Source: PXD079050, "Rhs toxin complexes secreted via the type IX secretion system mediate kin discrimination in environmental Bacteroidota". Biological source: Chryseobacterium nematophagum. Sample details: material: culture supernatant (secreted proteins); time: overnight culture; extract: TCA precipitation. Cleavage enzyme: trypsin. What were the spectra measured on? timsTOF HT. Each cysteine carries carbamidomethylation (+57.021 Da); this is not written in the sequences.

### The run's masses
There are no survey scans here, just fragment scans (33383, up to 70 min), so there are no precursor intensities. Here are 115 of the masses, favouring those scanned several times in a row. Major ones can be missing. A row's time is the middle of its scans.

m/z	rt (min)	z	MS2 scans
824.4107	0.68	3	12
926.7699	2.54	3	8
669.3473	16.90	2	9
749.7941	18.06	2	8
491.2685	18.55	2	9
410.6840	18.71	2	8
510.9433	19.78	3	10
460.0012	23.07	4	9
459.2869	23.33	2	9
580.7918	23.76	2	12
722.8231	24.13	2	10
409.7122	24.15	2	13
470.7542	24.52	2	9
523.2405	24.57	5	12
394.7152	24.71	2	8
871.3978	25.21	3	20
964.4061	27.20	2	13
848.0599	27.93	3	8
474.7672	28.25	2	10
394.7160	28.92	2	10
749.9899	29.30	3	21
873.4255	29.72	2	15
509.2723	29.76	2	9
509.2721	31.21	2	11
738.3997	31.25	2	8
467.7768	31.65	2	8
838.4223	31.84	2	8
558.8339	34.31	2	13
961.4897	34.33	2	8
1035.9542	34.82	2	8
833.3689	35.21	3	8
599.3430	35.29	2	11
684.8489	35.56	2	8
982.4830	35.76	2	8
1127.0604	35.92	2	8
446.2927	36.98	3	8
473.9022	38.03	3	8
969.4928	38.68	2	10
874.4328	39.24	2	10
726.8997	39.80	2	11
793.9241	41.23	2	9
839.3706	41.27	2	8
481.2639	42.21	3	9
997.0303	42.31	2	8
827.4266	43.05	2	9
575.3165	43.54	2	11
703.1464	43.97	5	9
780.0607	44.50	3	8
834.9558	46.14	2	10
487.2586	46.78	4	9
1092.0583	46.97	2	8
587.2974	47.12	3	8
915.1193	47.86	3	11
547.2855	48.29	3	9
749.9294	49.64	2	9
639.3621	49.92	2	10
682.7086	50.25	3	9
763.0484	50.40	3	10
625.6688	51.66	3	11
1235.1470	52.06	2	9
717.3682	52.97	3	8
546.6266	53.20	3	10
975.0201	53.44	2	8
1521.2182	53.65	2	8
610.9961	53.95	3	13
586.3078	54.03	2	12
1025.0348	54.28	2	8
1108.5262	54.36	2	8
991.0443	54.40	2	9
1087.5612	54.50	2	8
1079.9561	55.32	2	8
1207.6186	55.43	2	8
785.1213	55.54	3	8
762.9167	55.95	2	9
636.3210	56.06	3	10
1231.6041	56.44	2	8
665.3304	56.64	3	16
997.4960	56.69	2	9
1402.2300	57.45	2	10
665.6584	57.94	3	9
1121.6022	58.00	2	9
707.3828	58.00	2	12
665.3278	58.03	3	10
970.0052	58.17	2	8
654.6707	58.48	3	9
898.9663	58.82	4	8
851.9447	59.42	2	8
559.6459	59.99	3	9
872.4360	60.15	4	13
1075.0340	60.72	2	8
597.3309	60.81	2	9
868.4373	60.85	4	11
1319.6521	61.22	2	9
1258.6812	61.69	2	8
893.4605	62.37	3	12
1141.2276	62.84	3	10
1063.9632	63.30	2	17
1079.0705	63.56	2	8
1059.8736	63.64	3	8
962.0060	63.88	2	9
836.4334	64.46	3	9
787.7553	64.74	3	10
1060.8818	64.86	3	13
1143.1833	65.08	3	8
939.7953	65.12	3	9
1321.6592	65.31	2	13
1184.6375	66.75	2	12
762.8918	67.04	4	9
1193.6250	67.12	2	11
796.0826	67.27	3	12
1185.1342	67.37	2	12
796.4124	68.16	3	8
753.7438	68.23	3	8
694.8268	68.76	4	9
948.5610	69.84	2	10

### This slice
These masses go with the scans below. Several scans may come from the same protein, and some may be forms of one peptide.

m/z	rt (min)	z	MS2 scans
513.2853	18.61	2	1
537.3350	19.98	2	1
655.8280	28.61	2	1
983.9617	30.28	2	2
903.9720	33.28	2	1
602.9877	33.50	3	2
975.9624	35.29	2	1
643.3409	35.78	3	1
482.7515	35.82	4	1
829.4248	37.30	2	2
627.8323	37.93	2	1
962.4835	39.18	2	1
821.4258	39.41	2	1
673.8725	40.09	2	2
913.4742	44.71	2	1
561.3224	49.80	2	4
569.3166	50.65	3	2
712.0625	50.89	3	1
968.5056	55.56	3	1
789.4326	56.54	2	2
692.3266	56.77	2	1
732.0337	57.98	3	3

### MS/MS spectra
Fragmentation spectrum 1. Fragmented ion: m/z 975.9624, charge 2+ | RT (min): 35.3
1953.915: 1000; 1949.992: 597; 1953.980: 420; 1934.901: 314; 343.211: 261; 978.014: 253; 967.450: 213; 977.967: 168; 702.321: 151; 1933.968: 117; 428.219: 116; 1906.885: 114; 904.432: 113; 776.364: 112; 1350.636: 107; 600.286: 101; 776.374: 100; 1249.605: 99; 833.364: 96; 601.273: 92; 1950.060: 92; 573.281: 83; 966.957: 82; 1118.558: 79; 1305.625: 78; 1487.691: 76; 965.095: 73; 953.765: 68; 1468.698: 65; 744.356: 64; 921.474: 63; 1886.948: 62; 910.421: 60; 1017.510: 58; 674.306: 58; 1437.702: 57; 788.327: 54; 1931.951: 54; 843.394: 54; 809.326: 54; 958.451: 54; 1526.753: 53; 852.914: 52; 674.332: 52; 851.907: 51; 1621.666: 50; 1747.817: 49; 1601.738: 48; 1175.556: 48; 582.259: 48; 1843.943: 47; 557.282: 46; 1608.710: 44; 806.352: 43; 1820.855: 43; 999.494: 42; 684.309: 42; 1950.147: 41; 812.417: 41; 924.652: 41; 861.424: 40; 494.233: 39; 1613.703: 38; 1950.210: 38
Ranked matches:
* TFTNHTMTLQGNFDPAR - 99%
From: Uroporphyrinogen decarboxylase (hemE, A0A3M7LEF6)
Fragment annotation: 343.211 y3; 573.281 a5; 601.273 b5; 684.309 b6-H2O; 702.321 b6; 744.356 y13²⁺; 776.364 y7; 833.364 b7; 843.394 y15-NH3²⁺; 851.907 y15²⁺; 904.432 y8; 966.957 prec-H2O²⁺; 967.450 prec-NH3²⁺; 999.494 y9-H2O; 1017.510 y9; 1118.558 y10; 1175.556 b10; 1249.605 y11; 1350.636 y12; 1487.691 y13; 1601.738 y14; 1608.710 b14

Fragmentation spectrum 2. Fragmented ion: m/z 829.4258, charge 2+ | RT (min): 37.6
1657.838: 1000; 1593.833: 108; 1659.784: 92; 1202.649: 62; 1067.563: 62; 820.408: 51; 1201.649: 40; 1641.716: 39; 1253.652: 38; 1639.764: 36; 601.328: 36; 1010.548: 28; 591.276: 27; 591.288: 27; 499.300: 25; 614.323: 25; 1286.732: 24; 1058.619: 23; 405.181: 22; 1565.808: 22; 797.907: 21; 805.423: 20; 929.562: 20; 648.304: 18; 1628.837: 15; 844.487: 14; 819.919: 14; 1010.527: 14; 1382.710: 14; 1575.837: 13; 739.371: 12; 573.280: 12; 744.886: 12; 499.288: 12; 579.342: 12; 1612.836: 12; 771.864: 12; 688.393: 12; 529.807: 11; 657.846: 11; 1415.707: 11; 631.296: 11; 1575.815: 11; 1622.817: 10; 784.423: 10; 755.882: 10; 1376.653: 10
Ranked matches:
* M[Oxidation]KESVGPWLDNPIR - 90%
From: Uroporphyrinogen decarboxylase (hemE, A0A3M7LEF6)
Fragment annotation: 405.181 b3; 499.300 y4; 573.280 b5-H2O; 591.276 b5; 614.323 y5; 648.304 b6; 820.408 prec-H2O²⁺; 1010.548 y8; 1067.563 y9; 1253.652 y11; 1382.710 y12; 1657.838 prec

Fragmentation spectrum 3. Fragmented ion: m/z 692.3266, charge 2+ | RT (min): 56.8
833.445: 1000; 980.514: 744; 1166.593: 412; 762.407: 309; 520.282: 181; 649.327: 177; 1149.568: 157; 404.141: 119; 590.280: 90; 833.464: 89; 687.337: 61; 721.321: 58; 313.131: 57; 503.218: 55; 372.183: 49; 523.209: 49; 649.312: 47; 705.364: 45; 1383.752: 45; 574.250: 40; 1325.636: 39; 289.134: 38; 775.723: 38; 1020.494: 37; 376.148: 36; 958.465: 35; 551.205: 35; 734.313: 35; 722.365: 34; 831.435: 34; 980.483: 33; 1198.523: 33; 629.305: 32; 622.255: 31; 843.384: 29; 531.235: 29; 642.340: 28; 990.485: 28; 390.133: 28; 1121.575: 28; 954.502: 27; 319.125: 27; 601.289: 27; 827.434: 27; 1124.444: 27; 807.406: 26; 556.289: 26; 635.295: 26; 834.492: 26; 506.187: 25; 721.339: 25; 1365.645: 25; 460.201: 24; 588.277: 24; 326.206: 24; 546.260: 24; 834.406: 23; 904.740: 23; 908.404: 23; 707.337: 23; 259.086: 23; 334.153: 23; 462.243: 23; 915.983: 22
Ranked matches:
* GCWFALEEMIK - 99%
From: Uroporphyrinogen decarboxylase (hemE, A0A3M7LEF6)
Fragment annotation: 334.153 int(WF); 376.148 a3; 390.133 int(EEM); 404.141 b3; 503.218 int(LEEM); 520.282 y4; 523.209 a4; 551.205 b4; 622.255 b5; 649.327 y5; 762.407 y6; 833.445 y7; 980.514 y8; 1124.444 b9; 1149.568 y9-NH3; 1166.593 y9

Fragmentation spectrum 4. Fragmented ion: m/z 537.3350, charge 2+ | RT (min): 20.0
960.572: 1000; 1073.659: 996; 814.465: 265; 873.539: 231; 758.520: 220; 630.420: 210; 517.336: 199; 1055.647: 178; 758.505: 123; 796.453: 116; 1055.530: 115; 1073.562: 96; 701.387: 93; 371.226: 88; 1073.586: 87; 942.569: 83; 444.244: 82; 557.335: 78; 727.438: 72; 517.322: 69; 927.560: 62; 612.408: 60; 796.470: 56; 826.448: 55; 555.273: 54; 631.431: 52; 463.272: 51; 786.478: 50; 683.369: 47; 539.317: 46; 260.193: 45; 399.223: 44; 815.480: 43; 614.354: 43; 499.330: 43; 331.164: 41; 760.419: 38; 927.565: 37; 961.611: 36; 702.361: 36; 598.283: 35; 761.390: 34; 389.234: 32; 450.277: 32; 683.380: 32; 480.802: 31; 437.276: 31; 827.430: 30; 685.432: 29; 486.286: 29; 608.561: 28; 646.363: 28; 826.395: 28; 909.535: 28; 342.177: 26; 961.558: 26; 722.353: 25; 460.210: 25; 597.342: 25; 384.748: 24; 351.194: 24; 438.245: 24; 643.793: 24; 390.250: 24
Ranked matches:
* ISDKLKEIK - 99%
From: DUF2911 domain-containing protein (D1632_09530, A0A3M7LCW6)
Fragment annotation: 260.193 y2; 331.164 int(SDK); 371.226 y3-H2O; 389.234 y3; 399.223 b7-NH3²⁺; 437.276 y7²⁺; 444.244 b4; 499.330 y4-H2O; 517.336 y4; 539.317 b5-H2O; 557.335 b5; 612.408 y5-H2O; 630.420 y5; 685.432 b6; 758.520 y6; 786.478 a7; 796.453 b7-H2O; 814.465 b7; 873.539 y7; 909.535 b8-H2O; 927.560 b8; 942.569 y8-H2O; 960.572 y8; 1073.659 prec

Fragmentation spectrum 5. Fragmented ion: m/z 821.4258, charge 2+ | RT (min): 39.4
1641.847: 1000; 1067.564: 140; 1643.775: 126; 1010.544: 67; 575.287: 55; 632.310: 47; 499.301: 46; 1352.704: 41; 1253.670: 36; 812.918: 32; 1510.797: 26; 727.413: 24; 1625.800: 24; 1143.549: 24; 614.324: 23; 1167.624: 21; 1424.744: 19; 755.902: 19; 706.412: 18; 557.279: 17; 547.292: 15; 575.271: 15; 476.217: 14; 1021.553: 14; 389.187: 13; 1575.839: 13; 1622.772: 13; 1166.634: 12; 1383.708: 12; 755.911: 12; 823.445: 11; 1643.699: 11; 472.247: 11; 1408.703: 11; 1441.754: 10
Against scan 2, the neutral mass is about 16.00 Da lighter. Recurring here: that scan's y4, y5, y8, y9 and y11. Shifted by that mass: that scan's b3 to 389.187, b5 to 575.287, b6 to 632.310.
Ranked matches:
* MKESVGPWLDNPIR - 99%
From: Uroporphyrinogen decarboxylase (hemE, A0A3M7LEF6)
Fragment annotation: 389.187 b3; 476.217 b4; 499.301 y4; 547.292 a5; 557.279 b5-H2O; 575.287 b5; 614.324 y5; 632.310 b6; 727.413 y6; 755.902 y13²⁺; 812.918 prec-NH3²⁺; 1010.544 y8; 1067.564 y9; 1143.549 b10; 1166.634 y10; 1253.670 y11; 1510.797 y13; 1641.847 prec

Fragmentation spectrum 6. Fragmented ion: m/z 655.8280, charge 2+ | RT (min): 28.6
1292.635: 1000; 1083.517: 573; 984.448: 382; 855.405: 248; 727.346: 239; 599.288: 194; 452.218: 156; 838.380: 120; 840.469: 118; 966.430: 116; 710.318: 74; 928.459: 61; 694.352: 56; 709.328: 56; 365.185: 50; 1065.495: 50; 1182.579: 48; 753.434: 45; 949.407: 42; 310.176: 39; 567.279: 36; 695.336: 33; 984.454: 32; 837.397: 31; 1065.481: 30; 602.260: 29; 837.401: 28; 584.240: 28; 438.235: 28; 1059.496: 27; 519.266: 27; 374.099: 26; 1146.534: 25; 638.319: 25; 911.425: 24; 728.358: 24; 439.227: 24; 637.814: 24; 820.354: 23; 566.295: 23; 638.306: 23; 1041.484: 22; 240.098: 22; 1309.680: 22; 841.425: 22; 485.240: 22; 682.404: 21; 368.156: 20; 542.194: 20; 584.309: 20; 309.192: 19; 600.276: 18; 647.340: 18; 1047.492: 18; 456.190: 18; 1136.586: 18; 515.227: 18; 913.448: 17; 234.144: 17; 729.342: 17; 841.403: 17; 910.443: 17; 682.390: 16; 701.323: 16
Ranked matches:
* QVVEQQFSMSK - 99%
From: DUF2911 domain-containing protein (D1632_09530, A0A3M7LCW6)
Fragment annotation: 234.144 y2; 309.192 b3-H2O; 310.176 b3-NH3; 365.185 y3; 438.235 b4-H2O; 452.218 y4; 485.240 int(VEQQ); 566.295 b5-H2O; 567.279 b5-NH3; 584.309 b5; 599.288 y5; 694.352 b6-H2O; 695.336 b6-NH3; 710.318 y6-NH3; 727.346 y6; 837.397 y7-H2O; 838.380 y7-NH3; 841.425 b7-H2O; 855.405 y7; 928.459 b8-H2O; 966.430 y8-H2O; 984.448 y8; 1059.496 b9-H2O; 1083.517 y9; 1146.534 b10-H2O; 1182.579 y10

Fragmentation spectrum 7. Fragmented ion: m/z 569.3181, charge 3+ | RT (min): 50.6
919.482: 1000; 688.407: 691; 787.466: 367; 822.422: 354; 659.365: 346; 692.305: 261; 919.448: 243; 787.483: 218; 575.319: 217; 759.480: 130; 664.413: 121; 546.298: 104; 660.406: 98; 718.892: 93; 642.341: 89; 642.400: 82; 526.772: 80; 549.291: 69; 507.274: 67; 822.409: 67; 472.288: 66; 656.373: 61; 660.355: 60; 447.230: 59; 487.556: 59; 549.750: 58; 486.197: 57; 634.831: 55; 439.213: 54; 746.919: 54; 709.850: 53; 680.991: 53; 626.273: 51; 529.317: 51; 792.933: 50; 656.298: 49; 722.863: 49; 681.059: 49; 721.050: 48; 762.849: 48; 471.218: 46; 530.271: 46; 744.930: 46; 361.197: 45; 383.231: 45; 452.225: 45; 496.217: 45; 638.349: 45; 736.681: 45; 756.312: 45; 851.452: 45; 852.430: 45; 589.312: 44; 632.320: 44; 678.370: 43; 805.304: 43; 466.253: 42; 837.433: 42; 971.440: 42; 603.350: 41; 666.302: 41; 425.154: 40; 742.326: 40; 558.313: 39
Ranked matches:
* KIFGELVPYGQIWR - 90%
From: DUF2911 domain-containing protein (D1632_09530, A0A3M7LCW6)
Fragment annotation: 361.197 y2; 575.319 b5; 642.341 y5-NH3; 659.365 y5; 660.406 a6; 688.407 b6; 759.480 a7; 787.466 b7; 822.422 y6; 919.482 y7

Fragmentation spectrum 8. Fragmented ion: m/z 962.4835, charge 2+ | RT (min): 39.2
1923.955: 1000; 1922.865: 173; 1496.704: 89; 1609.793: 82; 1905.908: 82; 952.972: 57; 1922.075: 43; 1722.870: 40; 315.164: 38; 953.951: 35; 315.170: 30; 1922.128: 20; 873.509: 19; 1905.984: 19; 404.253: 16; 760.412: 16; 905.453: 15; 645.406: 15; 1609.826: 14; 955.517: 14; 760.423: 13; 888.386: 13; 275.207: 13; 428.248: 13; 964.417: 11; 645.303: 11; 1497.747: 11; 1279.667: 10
Ranked matches:
* NSLIGCNEYIDQLEKK - 99%
From: Uncharacterized protein (D1632_17320, A0A3M7L5R2)
Fragment annotation: 275.207 y2; 315.164 b3; 404.253 y3; 428.248 b4; 645.303 b6; 645.406 y5; 760.423 y6; 873.509 y7; 888.386 b8; 905.453 y15²⁺; 953.951 prec-NH3²⁺; 1279.667 y10; 1496.704 y12; 1609.793 y13; 1722.870 y14; 1923.955 prec

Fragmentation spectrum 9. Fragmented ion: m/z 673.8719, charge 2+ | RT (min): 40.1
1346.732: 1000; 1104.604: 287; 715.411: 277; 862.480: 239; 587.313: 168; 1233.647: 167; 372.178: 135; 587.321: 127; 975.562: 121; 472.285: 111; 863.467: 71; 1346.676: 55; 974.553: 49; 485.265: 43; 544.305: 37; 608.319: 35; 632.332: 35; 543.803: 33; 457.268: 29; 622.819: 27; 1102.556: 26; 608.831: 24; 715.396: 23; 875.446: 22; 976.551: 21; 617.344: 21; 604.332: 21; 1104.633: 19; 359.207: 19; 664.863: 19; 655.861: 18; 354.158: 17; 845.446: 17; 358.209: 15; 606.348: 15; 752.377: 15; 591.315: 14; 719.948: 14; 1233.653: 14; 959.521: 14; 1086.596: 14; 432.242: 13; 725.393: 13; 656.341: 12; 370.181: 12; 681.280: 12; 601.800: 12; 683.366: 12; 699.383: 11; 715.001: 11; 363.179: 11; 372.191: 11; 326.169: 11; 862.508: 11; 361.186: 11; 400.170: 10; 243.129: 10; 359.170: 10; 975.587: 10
Ranked matches: no confident match

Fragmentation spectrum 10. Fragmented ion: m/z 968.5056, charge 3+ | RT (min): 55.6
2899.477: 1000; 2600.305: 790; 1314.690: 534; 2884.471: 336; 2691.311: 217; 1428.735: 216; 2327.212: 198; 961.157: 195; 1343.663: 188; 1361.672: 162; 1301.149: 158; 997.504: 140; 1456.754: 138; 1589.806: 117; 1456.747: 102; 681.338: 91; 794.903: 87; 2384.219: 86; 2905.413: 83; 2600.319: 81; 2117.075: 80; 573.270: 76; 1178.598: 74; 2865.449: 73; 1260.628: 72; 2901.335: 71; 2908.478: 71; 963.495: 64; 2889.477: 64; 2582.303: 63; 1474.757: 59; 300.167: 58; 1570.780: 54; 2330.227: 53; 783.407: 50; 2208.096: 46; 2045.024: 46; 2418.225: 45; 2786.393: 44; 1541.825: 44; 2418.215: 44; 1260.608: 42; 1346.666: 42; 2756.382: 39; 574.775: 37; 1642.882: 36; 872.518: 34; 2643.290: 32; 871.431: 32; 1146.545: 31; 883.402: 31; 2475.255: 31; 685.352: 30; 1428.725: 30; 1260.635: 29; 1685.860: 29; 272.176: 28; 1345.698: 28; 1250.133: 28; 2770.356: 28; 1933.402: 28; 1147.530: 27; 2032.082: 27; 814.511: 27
Ranked matches:
* LADKQEWFEITLNPTDENTANLVLK at M+1 - 99%
From: DUF2911 domain-containing protein (D1632_09530, A0A3M7LCW6)
Fragment annotation: 681.338 b11²⁺; 685.352 b6; 794.903 b13²⁺; 871.431 b7; 872.518 y8; 1147.530 b9; 1260.628 b10; 1314.690 y12; 1343.663 b11-H2O; 1361.672 b11; 1428.735 y13; 1456.747 b12-H2O; 1474.757 b12; 1541.825 y14; 1570.780 b13-H2O; 1642.882 y15; 1685.860 b14; 2032.082 y18; 2475.255 y21; 2643.290 b23; 2756.382 b24

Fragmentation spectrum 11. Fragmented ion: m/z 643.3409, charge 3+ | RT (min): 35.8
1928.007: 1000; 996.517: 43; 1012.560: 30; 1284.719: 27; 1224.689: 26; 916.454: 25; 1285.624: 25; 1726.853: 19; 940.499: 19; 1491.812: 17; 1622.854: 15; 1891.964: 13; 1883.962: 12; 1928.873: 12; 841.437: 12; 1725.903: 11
Ranked matches:
* ALRGETVERPPVWMMR - 60%
From: Uroporphyrinogen decarboxylase (hemE, A0A3M7LEF6), if the peptide is right
Fragment annotation: 916.454 y7; 1012.560 b9; 1491.812 b13; 1622.854 b14; 1726.853 y14-NH3; 1928.007 prec

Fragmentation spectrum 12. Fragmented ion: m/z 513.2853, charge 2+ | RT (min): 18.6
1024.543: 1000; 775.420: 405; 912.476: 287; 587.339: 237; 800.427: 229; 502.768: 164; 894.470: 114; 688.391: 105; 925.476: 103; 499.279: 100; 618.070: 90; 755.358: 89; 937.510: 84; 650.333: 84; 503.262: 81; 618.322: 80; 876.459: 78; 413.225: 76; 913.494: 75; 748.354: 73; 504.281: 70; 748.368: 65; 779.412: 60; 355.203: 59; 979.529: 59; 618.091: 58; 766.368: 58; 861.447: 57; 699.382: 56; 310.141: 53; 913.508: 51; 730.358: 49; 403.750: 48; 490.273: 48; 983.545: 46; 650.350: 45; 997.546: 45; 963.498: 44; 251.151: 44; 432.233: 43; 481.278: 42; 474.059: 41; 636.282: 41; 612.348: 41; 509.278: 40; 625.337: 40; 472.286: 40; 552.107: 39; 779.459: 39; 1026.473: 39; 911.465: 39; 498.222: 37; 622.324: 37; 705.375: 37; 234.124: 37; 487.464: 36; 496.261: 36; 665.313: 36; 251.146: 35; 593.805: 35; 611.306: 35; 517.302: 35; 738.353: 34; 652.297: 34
Ranked matches:
* LHSTPETIK - 99%
From: Uroporphyrinogen decarboxylase (hemE, A0A3M7LEF6)
Fragment annotation: 251.151 b2; 472.286 y4-H2O; 504.281 prec-H2O²⁺; 587.339 y5; 665.313 b6; 688.391 y6; 748.368 b7-H2O; 766.368 b7; 775.420 y7; 861.447 b8-H2O; 894.470 y8-H2O; 912.476 y8

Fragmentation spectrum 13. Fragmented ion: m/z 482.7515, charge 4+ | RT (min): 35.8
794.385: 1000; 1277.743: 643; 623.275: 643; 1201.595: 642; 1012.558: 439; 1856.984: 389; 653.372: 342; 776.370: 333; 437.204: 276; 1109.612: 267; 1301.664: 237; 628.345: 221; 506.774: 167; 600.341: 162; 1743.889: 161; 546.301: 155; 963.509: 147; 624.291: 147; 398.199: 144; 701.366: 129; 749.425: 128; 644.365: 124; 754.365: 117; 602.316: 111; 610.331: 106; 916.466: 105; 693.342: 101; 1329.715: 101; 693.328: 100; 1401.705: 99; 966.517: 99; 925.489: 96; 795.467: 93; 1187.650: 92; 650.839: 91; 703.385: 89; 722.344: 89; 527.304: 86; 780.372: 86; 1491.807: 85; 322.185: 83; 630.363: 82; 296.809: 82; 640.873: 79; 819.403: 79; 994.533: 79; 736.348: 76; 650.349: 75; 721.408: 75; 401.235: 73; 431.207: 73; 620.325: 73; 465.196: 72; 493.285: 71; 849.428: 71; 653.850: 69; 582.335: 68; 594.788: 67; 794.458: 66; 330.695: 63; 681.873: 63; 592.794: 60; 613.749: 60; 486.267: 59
Ranked matches:
* ALRGETVERPPVWMMR - 90%
From: Uroporphyrinogen decarboxylase (hemE, A0A3M7LEF6)
Fragment annotation: 437.204 y3; 486.267 int(TVER); 506.774 b9²⁺; 527.304 b5; 546.301 b10-H2O²⁺; 592.794 y9-NH3²⁺; 610.331 b6-H2O; 623.275 y4; 628.345 b6; 644.365 b12-H2O²⁺; 650.839 y10²⁺; 653.372 b12²⁺; 701.366 y11²⁺; 722.344 y5; 794.385 y13²⁺; 819.403 y6; 916.466 y7; 994.533 b9-H2O; 1012.558 b9; 1109.612 b10; 1201.595 y9; 1401.705 y11; 1491.807 b13; 1743.889 y14; 1856.984 y15

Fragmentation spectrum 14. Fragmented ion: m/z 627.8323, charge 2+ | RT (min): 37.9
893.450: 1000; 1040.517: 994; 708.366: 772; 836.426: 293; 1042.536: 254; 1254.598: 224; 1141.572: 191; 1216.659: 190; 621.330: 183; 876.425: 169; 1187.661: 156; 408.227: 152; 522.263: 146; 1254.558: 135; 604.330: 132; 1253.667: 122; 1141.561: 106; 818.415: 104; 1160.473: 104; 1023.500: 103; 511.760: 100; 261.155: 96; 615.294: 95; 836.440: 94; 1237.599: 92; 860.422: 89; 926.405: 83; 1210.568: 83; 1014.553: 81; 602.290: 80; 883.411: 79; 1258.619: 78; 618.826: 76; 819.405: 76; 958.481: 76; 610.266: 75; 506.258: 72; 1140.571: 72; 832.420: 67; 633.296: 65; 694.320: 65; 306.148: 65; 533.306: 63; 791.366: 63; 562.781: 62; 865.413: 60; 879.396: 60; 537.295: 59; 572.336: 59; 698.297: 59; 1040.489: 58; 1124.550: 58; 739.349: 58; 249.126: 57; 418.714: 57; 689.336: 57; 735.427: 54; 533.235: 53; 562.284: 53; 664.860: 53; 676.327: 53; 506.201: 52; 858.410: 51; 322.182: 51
Ranked matches:
* ITFGQSVNFGGK - 99%
From: DUF2911 domain-containing protein (D1632_09530, A0A3M7LCW6)
Fragment annotation: 261.155 y3; 408.227 y4; 418.714 y8²⁺; 511.760 y10-H2O²⁺; 522.263 y5; 562.284 y11-H2O²⁺; 562.781 y11-NH3²⁺; 618.826 prec-H2O²⁺; 621.330 y6; 708.366 y7; 818.415 y8-H2O; 819.405 y8-NH3; 836.426 y8; 876.425 y9-NH3; 893.450 y9; 1023.500 y10-NH3; 1040.517 y10; 1124.550 y11-NH3; 1141.561 y11

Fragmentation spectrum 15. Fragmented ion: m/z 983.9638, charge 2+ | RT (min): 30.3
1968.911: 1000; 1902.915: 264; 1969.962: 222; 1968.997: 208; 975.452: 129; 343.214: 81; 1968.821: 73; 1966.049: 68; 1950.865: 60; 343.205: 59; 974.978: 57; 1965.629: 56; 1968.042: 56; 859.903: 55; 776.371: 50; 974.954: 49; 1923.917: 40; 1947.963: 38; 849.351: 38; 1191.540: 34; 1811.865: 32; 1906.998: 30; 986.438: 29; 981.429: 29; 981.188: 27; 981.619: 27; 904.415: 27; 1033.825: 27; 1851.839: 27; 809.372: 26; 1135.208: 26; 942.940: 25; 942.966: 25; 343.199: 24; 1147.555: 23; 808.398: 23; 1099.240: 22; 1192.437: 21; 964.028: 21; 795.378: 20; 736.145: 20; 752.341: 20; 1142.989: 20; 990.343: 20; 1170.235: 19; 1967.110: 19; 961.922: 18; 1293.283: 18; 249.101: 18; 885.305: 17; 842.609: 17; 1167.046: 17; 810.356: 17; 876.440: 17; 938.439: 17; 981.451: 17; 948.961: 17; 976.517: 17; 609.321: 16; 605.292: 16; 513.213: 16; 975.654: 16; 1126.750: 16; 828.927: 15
Relative to scan 1, this peptide measures about 16.00 Da heavier. Shared peaks include scan 1's y3, y7 and y8. Shifted by that mass, divided by the ion's charge: that scan's b7 to 849.351, b10 to 1191.540, y13²⁺ to 752.341, y15²⁺ to 859.903.
Ranked matches:
* TFTNHTM[Oxidation]TLQGNFDPAR - 90%
From: Uroporphyrinogen decarboxylase (hemE, A0A3M7LEF6)
Fragment annotation: 343.205 y3; 605.292 y5; 752.341 y13²⁺; 776.371 y7; 809.372 y14²⁺; 849.351 b7; 859.903 y15²⁺; 904.415 y8; 974.954 prec-H2O²⁺; 975.452 prec-NH3²⁺; 1191.540 b10

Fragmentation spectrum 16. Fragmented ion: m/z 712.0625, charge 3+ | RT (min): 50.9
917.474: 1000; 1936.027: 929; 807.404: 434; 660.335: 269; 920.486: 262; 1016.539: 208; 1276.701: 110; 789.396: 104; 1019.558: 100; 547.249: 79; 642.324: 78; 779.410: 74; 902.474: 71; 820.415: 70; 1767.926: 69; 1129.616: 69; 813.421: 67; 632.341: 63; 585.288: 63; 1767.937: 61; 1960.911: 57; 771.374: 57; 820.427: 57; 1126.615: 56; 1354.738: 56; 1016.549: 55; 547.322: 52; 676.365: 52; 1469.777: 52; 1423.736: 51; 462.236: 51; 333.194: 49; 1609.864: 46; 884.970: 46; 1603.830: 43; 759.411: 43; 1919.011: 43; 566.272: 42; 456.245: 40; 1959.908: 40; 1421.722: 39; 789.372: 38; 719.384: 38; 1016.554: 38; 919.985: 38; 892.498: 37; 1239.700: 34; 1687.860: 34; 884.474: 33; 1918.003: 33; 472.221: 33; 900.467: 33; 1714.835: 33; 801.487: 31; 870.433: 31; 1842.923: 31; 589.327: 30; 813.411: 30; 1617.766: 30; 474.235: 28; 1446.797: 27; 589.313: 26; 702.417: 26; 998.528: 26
Ranked matches:
* VVPAGTYGLFIVPTEKEWK - 99%
From: DUF2911 domain-containing protein (D1632_09530, A0A3M7LCW6)
Fragment annotation: 333.194 y2; 456.245 int(PTEK); 462.236 y3; 547.249 int(PAGTYG); 585.288 int(PTEKE); 719.384 y5; 771.374 int(PTEKEW); 820.415 y6; 884.474 y15²⁺; 884.970 y15²⁺ M+1; 892.498 b17-H2O²⁺; 917.474 y7; 919.985 y16²⁺; 998.528 y8-H2O; 1016.539 y8; 1129.616 y9; 1276.701 y10; 1446.797 y12; 1609.864 y13; 1767.937 y15; 1918.003 y17-H2O; 1919.011 y17-NH3; 1936.027 y17

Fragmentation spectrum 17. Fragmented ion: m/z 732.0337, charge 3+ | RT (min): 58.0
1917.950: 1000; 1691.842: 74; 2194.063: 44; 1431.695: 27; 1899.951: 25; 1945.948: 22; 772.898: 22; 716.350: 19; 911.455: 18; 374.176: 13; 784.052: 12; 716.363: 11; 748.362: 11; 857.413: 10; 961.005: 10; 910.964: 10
Ranked matches:
* YLPEFIALRDQYDFFTR - 90%
From: Uroporphyrinogen decarboxylase (hemE, A0A3M7LEF6)
Fragment annotation: 716.350 y11²⁺; 772.898 y12²⁺; 910.964 y14²⁺; 1431.695 y11; 1691.842 y13; 1899.951 y15-H2O; 1917.950 y15

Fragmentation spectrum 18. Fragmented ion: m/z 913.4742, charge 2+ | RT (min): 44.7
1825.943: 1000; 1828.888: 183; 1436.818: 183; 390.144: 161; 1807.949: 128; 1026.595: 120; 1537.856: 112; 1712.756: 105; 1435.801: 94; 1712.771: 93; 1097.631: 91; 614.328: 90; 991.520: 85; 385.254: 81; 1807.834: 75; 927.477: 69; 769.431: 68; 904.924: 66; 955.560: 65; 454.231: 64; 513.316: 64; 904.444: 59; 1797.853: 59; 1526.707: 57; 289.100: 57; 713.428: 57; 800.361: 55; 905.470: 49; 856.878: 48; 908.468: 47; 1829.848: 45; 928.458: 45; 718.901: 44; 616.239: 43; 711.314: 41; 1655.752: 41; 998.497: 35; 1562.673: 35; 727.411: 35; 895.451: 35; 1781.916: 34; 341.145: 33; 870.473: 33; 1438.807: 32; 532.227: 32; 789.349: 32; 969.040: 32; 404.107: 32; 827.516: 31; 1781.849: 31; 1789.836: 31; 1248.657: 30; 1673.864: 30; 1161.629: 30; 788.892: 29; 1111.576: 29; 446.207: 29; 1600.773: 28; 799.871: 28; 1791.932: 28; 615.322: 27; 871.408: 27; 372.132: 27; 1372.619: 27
Ranked matches:
* CQTPELAAEITVQPIR - 99%
From: Uroporphyrinogen decarboxylase (hemE, A0A3M7LEF6)
Fragment annotation: 289.100 b2; 372.132 b3-H2O; 385.254 y3; 390.144 b3; 513.316 y4; 616.239 b5; 711.314 b6-H2O; 713.428 y6; 718.901 y13²⁺; 769.431 y14²⁺; 800.361 b7; 871.408 b8; 955.560 y8; 1026.595 y9; 1097.631 y10; 1436.818 y13; 1537.856 y14; 1825.943 prec
Likely interfering peptide: VMNTMSGIYTLPENVR [z=2] - 446.207 b4; 614.328 y5; 727.411 y6; 991.520 y8; 1161.629 y10; 1248.657 y11

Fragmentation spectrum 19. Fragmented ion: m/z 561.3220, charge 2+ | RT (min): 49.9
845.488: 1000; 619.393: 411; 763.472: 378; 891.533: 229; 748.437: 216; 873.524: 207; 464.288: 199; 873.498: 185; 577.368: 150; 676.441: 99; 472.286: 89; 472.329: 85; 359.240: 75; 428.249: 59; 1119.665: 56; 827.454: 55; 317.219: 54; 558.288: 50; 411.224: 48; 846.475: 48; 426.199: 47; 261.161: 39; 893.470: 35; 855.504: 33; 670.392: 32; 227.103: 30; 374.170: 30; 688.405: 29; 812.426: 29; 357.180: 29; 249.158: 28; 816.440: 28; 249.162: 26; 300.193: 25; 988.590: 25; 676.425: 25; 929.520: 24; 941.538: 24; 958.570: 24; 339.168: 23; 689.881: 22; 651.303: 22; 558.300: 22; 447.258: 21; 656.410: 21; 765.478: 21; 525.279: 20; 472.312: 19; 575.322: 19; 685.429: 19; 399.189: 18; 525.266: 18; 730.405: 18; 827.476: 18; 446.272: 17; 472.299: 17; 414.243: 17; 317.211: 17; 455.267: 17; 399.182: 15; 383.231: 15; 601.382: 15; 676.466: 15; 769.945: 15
Relative to scan 17, the neutral mass is about 1072.45 Da lighter. Moved by the same mass: that scan's y11 to 359.240 (y3 here), y13 to 619.393 (y5 here), y15 to 845.488 (y7 here).
Ranked matches:
* YLPEFIALR - 99%
From: Uroporphyrinogen decarboxylase (hemE, A0A3M7LEF6)
Fragment annotation: 227.103 int(PE); 249.162 a2; 261.161 int(FI); 359.240 y3; 374.170 int(PEF); 414.243 y7-H2O²⁺; 472.329 y4; 558.288 int(PEFIA); 619.393 y5; 748.437 y6; 827.476 y7-H2O; 845.488 y7; 929.520 b8-H2O; 941.538 y8-NH3; 958.570 y8

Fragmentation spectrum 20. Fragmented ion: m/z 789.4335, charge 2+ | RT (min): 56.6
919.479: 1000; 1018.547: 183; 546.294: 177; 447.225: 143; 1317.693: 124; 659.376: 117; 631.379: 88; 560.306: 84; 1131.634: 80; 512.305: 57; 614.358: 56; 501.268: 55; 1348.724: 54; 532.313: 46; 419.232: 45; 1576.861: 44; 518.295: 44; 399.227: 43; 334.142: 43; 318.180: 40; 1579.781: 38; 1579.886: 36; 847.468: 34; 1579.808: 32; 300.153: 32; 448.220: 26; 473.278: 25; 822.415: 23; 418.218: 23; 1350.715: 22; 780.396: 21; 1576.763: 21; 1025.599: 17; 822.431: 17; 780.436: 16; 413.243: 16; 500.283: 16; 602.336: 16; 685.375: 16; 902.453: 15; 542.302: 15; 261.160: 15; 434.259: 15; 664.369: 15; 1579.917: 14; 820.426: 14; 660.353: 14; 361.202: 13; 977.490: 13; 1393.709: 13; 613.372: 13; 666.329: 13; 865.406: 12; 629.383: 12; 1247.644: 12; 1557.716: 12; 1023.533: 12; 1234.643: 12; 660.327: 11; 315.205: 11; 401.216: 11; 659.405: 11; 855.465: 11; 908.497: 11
Relative to scan 7, the neutral mass is about 128.08 Da lighter. Shared peaks include scan 7's y2 and y6. Shifted by that mass: that scan's b7 to 659.376 (b6 here).
Ranked matches:
* IFGELVPYGQIWR - 99%
From: DUF2911 domain-containing protein (D1632_09530, A0A3M7LCW6)
Fragment annotation: 261.160 b2; 300.153 int(GEL); 318.180 b3; 334.142 int(FGE); 361.202 y2; 399.227 int(GELV); 419.232 a4; 447.225 b4; 473.278 int(LVPY); 501.268 y8-NH3²⁺; 532.313 a5; 542.302 b5-H2O; 560.306 b5; 602.336 y4; 631.379 a6; 659.376 b6; 780.436 prec-H2O²⁺; 822.431 y6; 902.453 y7-NH3; 919.479 b8; 1018.547 y8; 1131.634 y9; 1317.693 y11

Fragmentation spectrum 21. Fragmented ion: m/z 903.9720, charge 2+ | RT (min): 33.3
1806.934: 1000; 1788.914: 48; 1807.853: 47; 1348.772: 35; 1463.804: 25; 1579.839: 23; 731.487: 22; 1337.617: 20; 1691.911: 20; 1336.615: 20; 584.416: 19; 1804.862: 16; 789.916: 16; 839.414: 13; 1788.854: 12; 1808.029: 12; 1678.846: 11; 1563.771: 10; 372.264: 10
Ranked matches:
* DIDDCKETVFIVKPK - 90%
From: Uncharacterized protein (D1632_17320, A0A3M7L5R2)
Fragment annotation: 372.264 y3; 584.416 y5; 731.487 y6; 789.916 y13²⁺; 1336.615 b11; 1337.617 b11 M+1; 1348.772 y11; 1463.804 y12; 1563.771 b13; 1691.911 y14; 1806.934 prec

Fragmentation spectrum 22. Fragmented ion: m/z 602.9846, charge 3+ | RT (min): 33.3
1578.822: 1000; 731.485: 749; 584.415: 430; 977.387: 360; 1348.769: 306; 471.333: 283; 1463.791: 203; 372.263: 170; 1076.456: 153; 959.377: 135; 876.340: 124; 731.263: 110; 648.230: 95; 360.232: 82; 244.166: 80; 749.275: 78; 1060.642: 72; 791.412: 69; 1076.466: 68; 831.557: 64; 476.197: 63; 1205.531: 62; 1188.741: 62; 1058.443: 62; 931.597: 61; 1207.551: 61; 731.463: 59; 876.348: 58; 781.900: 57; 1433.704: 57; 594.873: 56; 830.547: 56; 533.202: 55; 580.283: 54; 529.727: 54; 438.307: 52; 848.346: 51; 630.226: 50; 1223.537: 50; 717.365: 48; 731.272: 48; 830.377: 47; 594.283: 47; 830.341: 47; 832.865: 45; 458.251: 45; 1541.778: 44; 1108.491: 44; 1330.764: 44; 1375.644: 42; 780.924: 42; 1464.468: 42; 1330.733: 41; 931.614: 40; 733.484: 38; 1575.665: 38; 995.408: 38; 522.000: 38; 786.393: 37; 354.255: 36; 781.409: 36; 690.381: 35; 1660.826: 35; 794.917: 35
Same neutral mass as scan 21, in a different charge state and at about the same time. The peaks in common include scan 21's y3, y5, y6, y11 and y12.
Ranked matches:
* DIDDCKETVFIVKPK - 99%
From: Uncharacterized protein (D1632_17320, A0A3M7L5R2)
Fragment annotation: 244.166 y2; 372.263 y3; 438.307 int(IVKP); 471.333 y4; 529.727 b9-H2O²⁺; 533.202 int(DCKE); 584.415 y5; 594.873 y10²⁺; 731.485 y6; 781.409 y13-NH3²⁺; 830.547 y7; 848.346 a7; 876.340 b7; 931.597 y8; 959.377 b8-H2O; 977.387 b8; 1058.443 b9-H2O; 1060.642 y9; 1076.456 b9; 1188.741 y10; 1205.531 b10-H2O; 1223.537 b10; 1330.764 y11-H2O; 1348.769 y11; 1463.791 y12; 1578.822 y13; 1660.826 b14

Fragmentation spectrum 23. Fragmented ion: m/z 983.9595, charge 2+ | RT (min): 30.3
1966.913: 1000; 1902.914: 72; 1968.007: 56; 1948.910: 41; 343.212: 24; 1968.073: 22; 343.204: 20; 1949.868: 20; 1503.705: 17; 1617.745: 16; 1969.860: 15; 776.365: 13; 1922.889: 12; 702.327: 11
Compared with scan 1, this peptide measures about 15.99 Da heavier. The peaks in common include scan 1's b6, y3 and y7. Shifted by that mass: scan 1's y13 to 1503.705, y14 to 1617.745.
Ranked matches:
* TFTNHTM[Oxidation]TLQGNFDPAR - 90%
From: Uroporphyrinogen decarboxylase (hemE, A0A3M7LEF6)
Fragment annotation: 343.212 y3; 702.327 b6; 776.365 y7; 1503.705 y13; 1617.745 y14; 1966.913 prec

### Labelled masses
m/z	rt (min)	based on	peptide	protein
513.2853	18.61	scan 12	LHSTPETIK	hemE
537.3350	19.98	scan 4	ISDKLKEIK	DUF2911 domain-containing protein (A0A3M7LCW6)
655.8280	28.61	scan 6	QVVEQQFSMSK	DUF2911 domain-containing protein (A0A3M7LCW6)
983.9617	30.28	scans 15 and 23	TFTNHTM[Oxidation]TLQGNFDPAR	hemE
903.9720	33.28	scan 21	DIDDCKETVFIVKPK	Uncharacterized protein (A0A3M7L5R2)
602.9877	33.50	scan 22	DIDDCKETVFIVKPK	Uncharacterized protein (A0A3M7L5R2)
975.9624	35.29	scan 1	TFTNHTMTLQGNFDPAR	hemE
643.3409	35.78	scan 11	ALRGETVERPPVWMMR (uncertain)	hemE, if the peptide is right
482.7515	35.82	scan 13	ALRGETVERPPVWMMR	hemE
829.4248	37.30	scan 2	M[Oxidation]KESVGPWLDNPIR	hemE
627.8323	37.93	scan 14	ITFGQSVNFGGK	DUF2911 domain-containing protein (A0A3M7LCW6)
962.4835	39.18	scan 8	NSLIGCNEYIDQLEKK	Uncharacterized protein (A0A3M7L5R2)
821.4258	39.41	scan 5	MKESVGPWLDNPIR	hemE
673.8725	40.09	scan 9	unassigned	-
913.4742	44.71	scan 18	CQTPELAAEITVQPIR	hemE
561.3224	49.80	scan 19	YLPEFIALR	hemE
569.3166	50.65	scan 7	KIFGELVPYGQIWR	DUF2911 domain-containing protein (A0A3M7LCW6)
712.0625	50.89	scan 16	VVPAGTYGLFIVPTEKEWK	DUF2911 domain-containing protein (A0A3M7LCW6)
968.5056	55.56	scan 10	LADKQEWFEITLNPTDENTANLVLK at M+1	DUF2911 domain-containing protein (A0A3M7LCW6)
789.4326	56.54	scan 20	IFGELVPYGQIWR	DUF2911 domain-containing protein (A0A3M7LCW6)
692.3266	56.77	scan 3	GCWFALEEMIK	hemE
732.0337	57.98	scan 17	YLPEFIALRDQYDFFTR	hemE

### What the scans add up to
- Scans 1, 2, 3, 5, 12, 13, 15, 17, 18, 19 and 23: 8 peptides of Uroporphyrinogen decarboxylase (hemE, A0A3M7LEF6). These scans cover residues 10-25, 30-62, 88-101, 243-253 and 272-297 of its 343 residues. Scan 11 may belong here too.
- Scans 4, 6, 7, 10, 14, 16 and 20: 7 peptides of DUF2911 domain-containing protein (D1632_09530, A0A3M7LCW6). These scans cover residues 30-40, 54-67, 76-106, 137-161 and 182-190 of its 201 residues.
- Scans 8, 21 and 22: 2 peptides of Uncharacterized protein (D1632_17320, A0A3M7L5R2). These scans cover residues 92-106 and 140-155 of its 173 residues.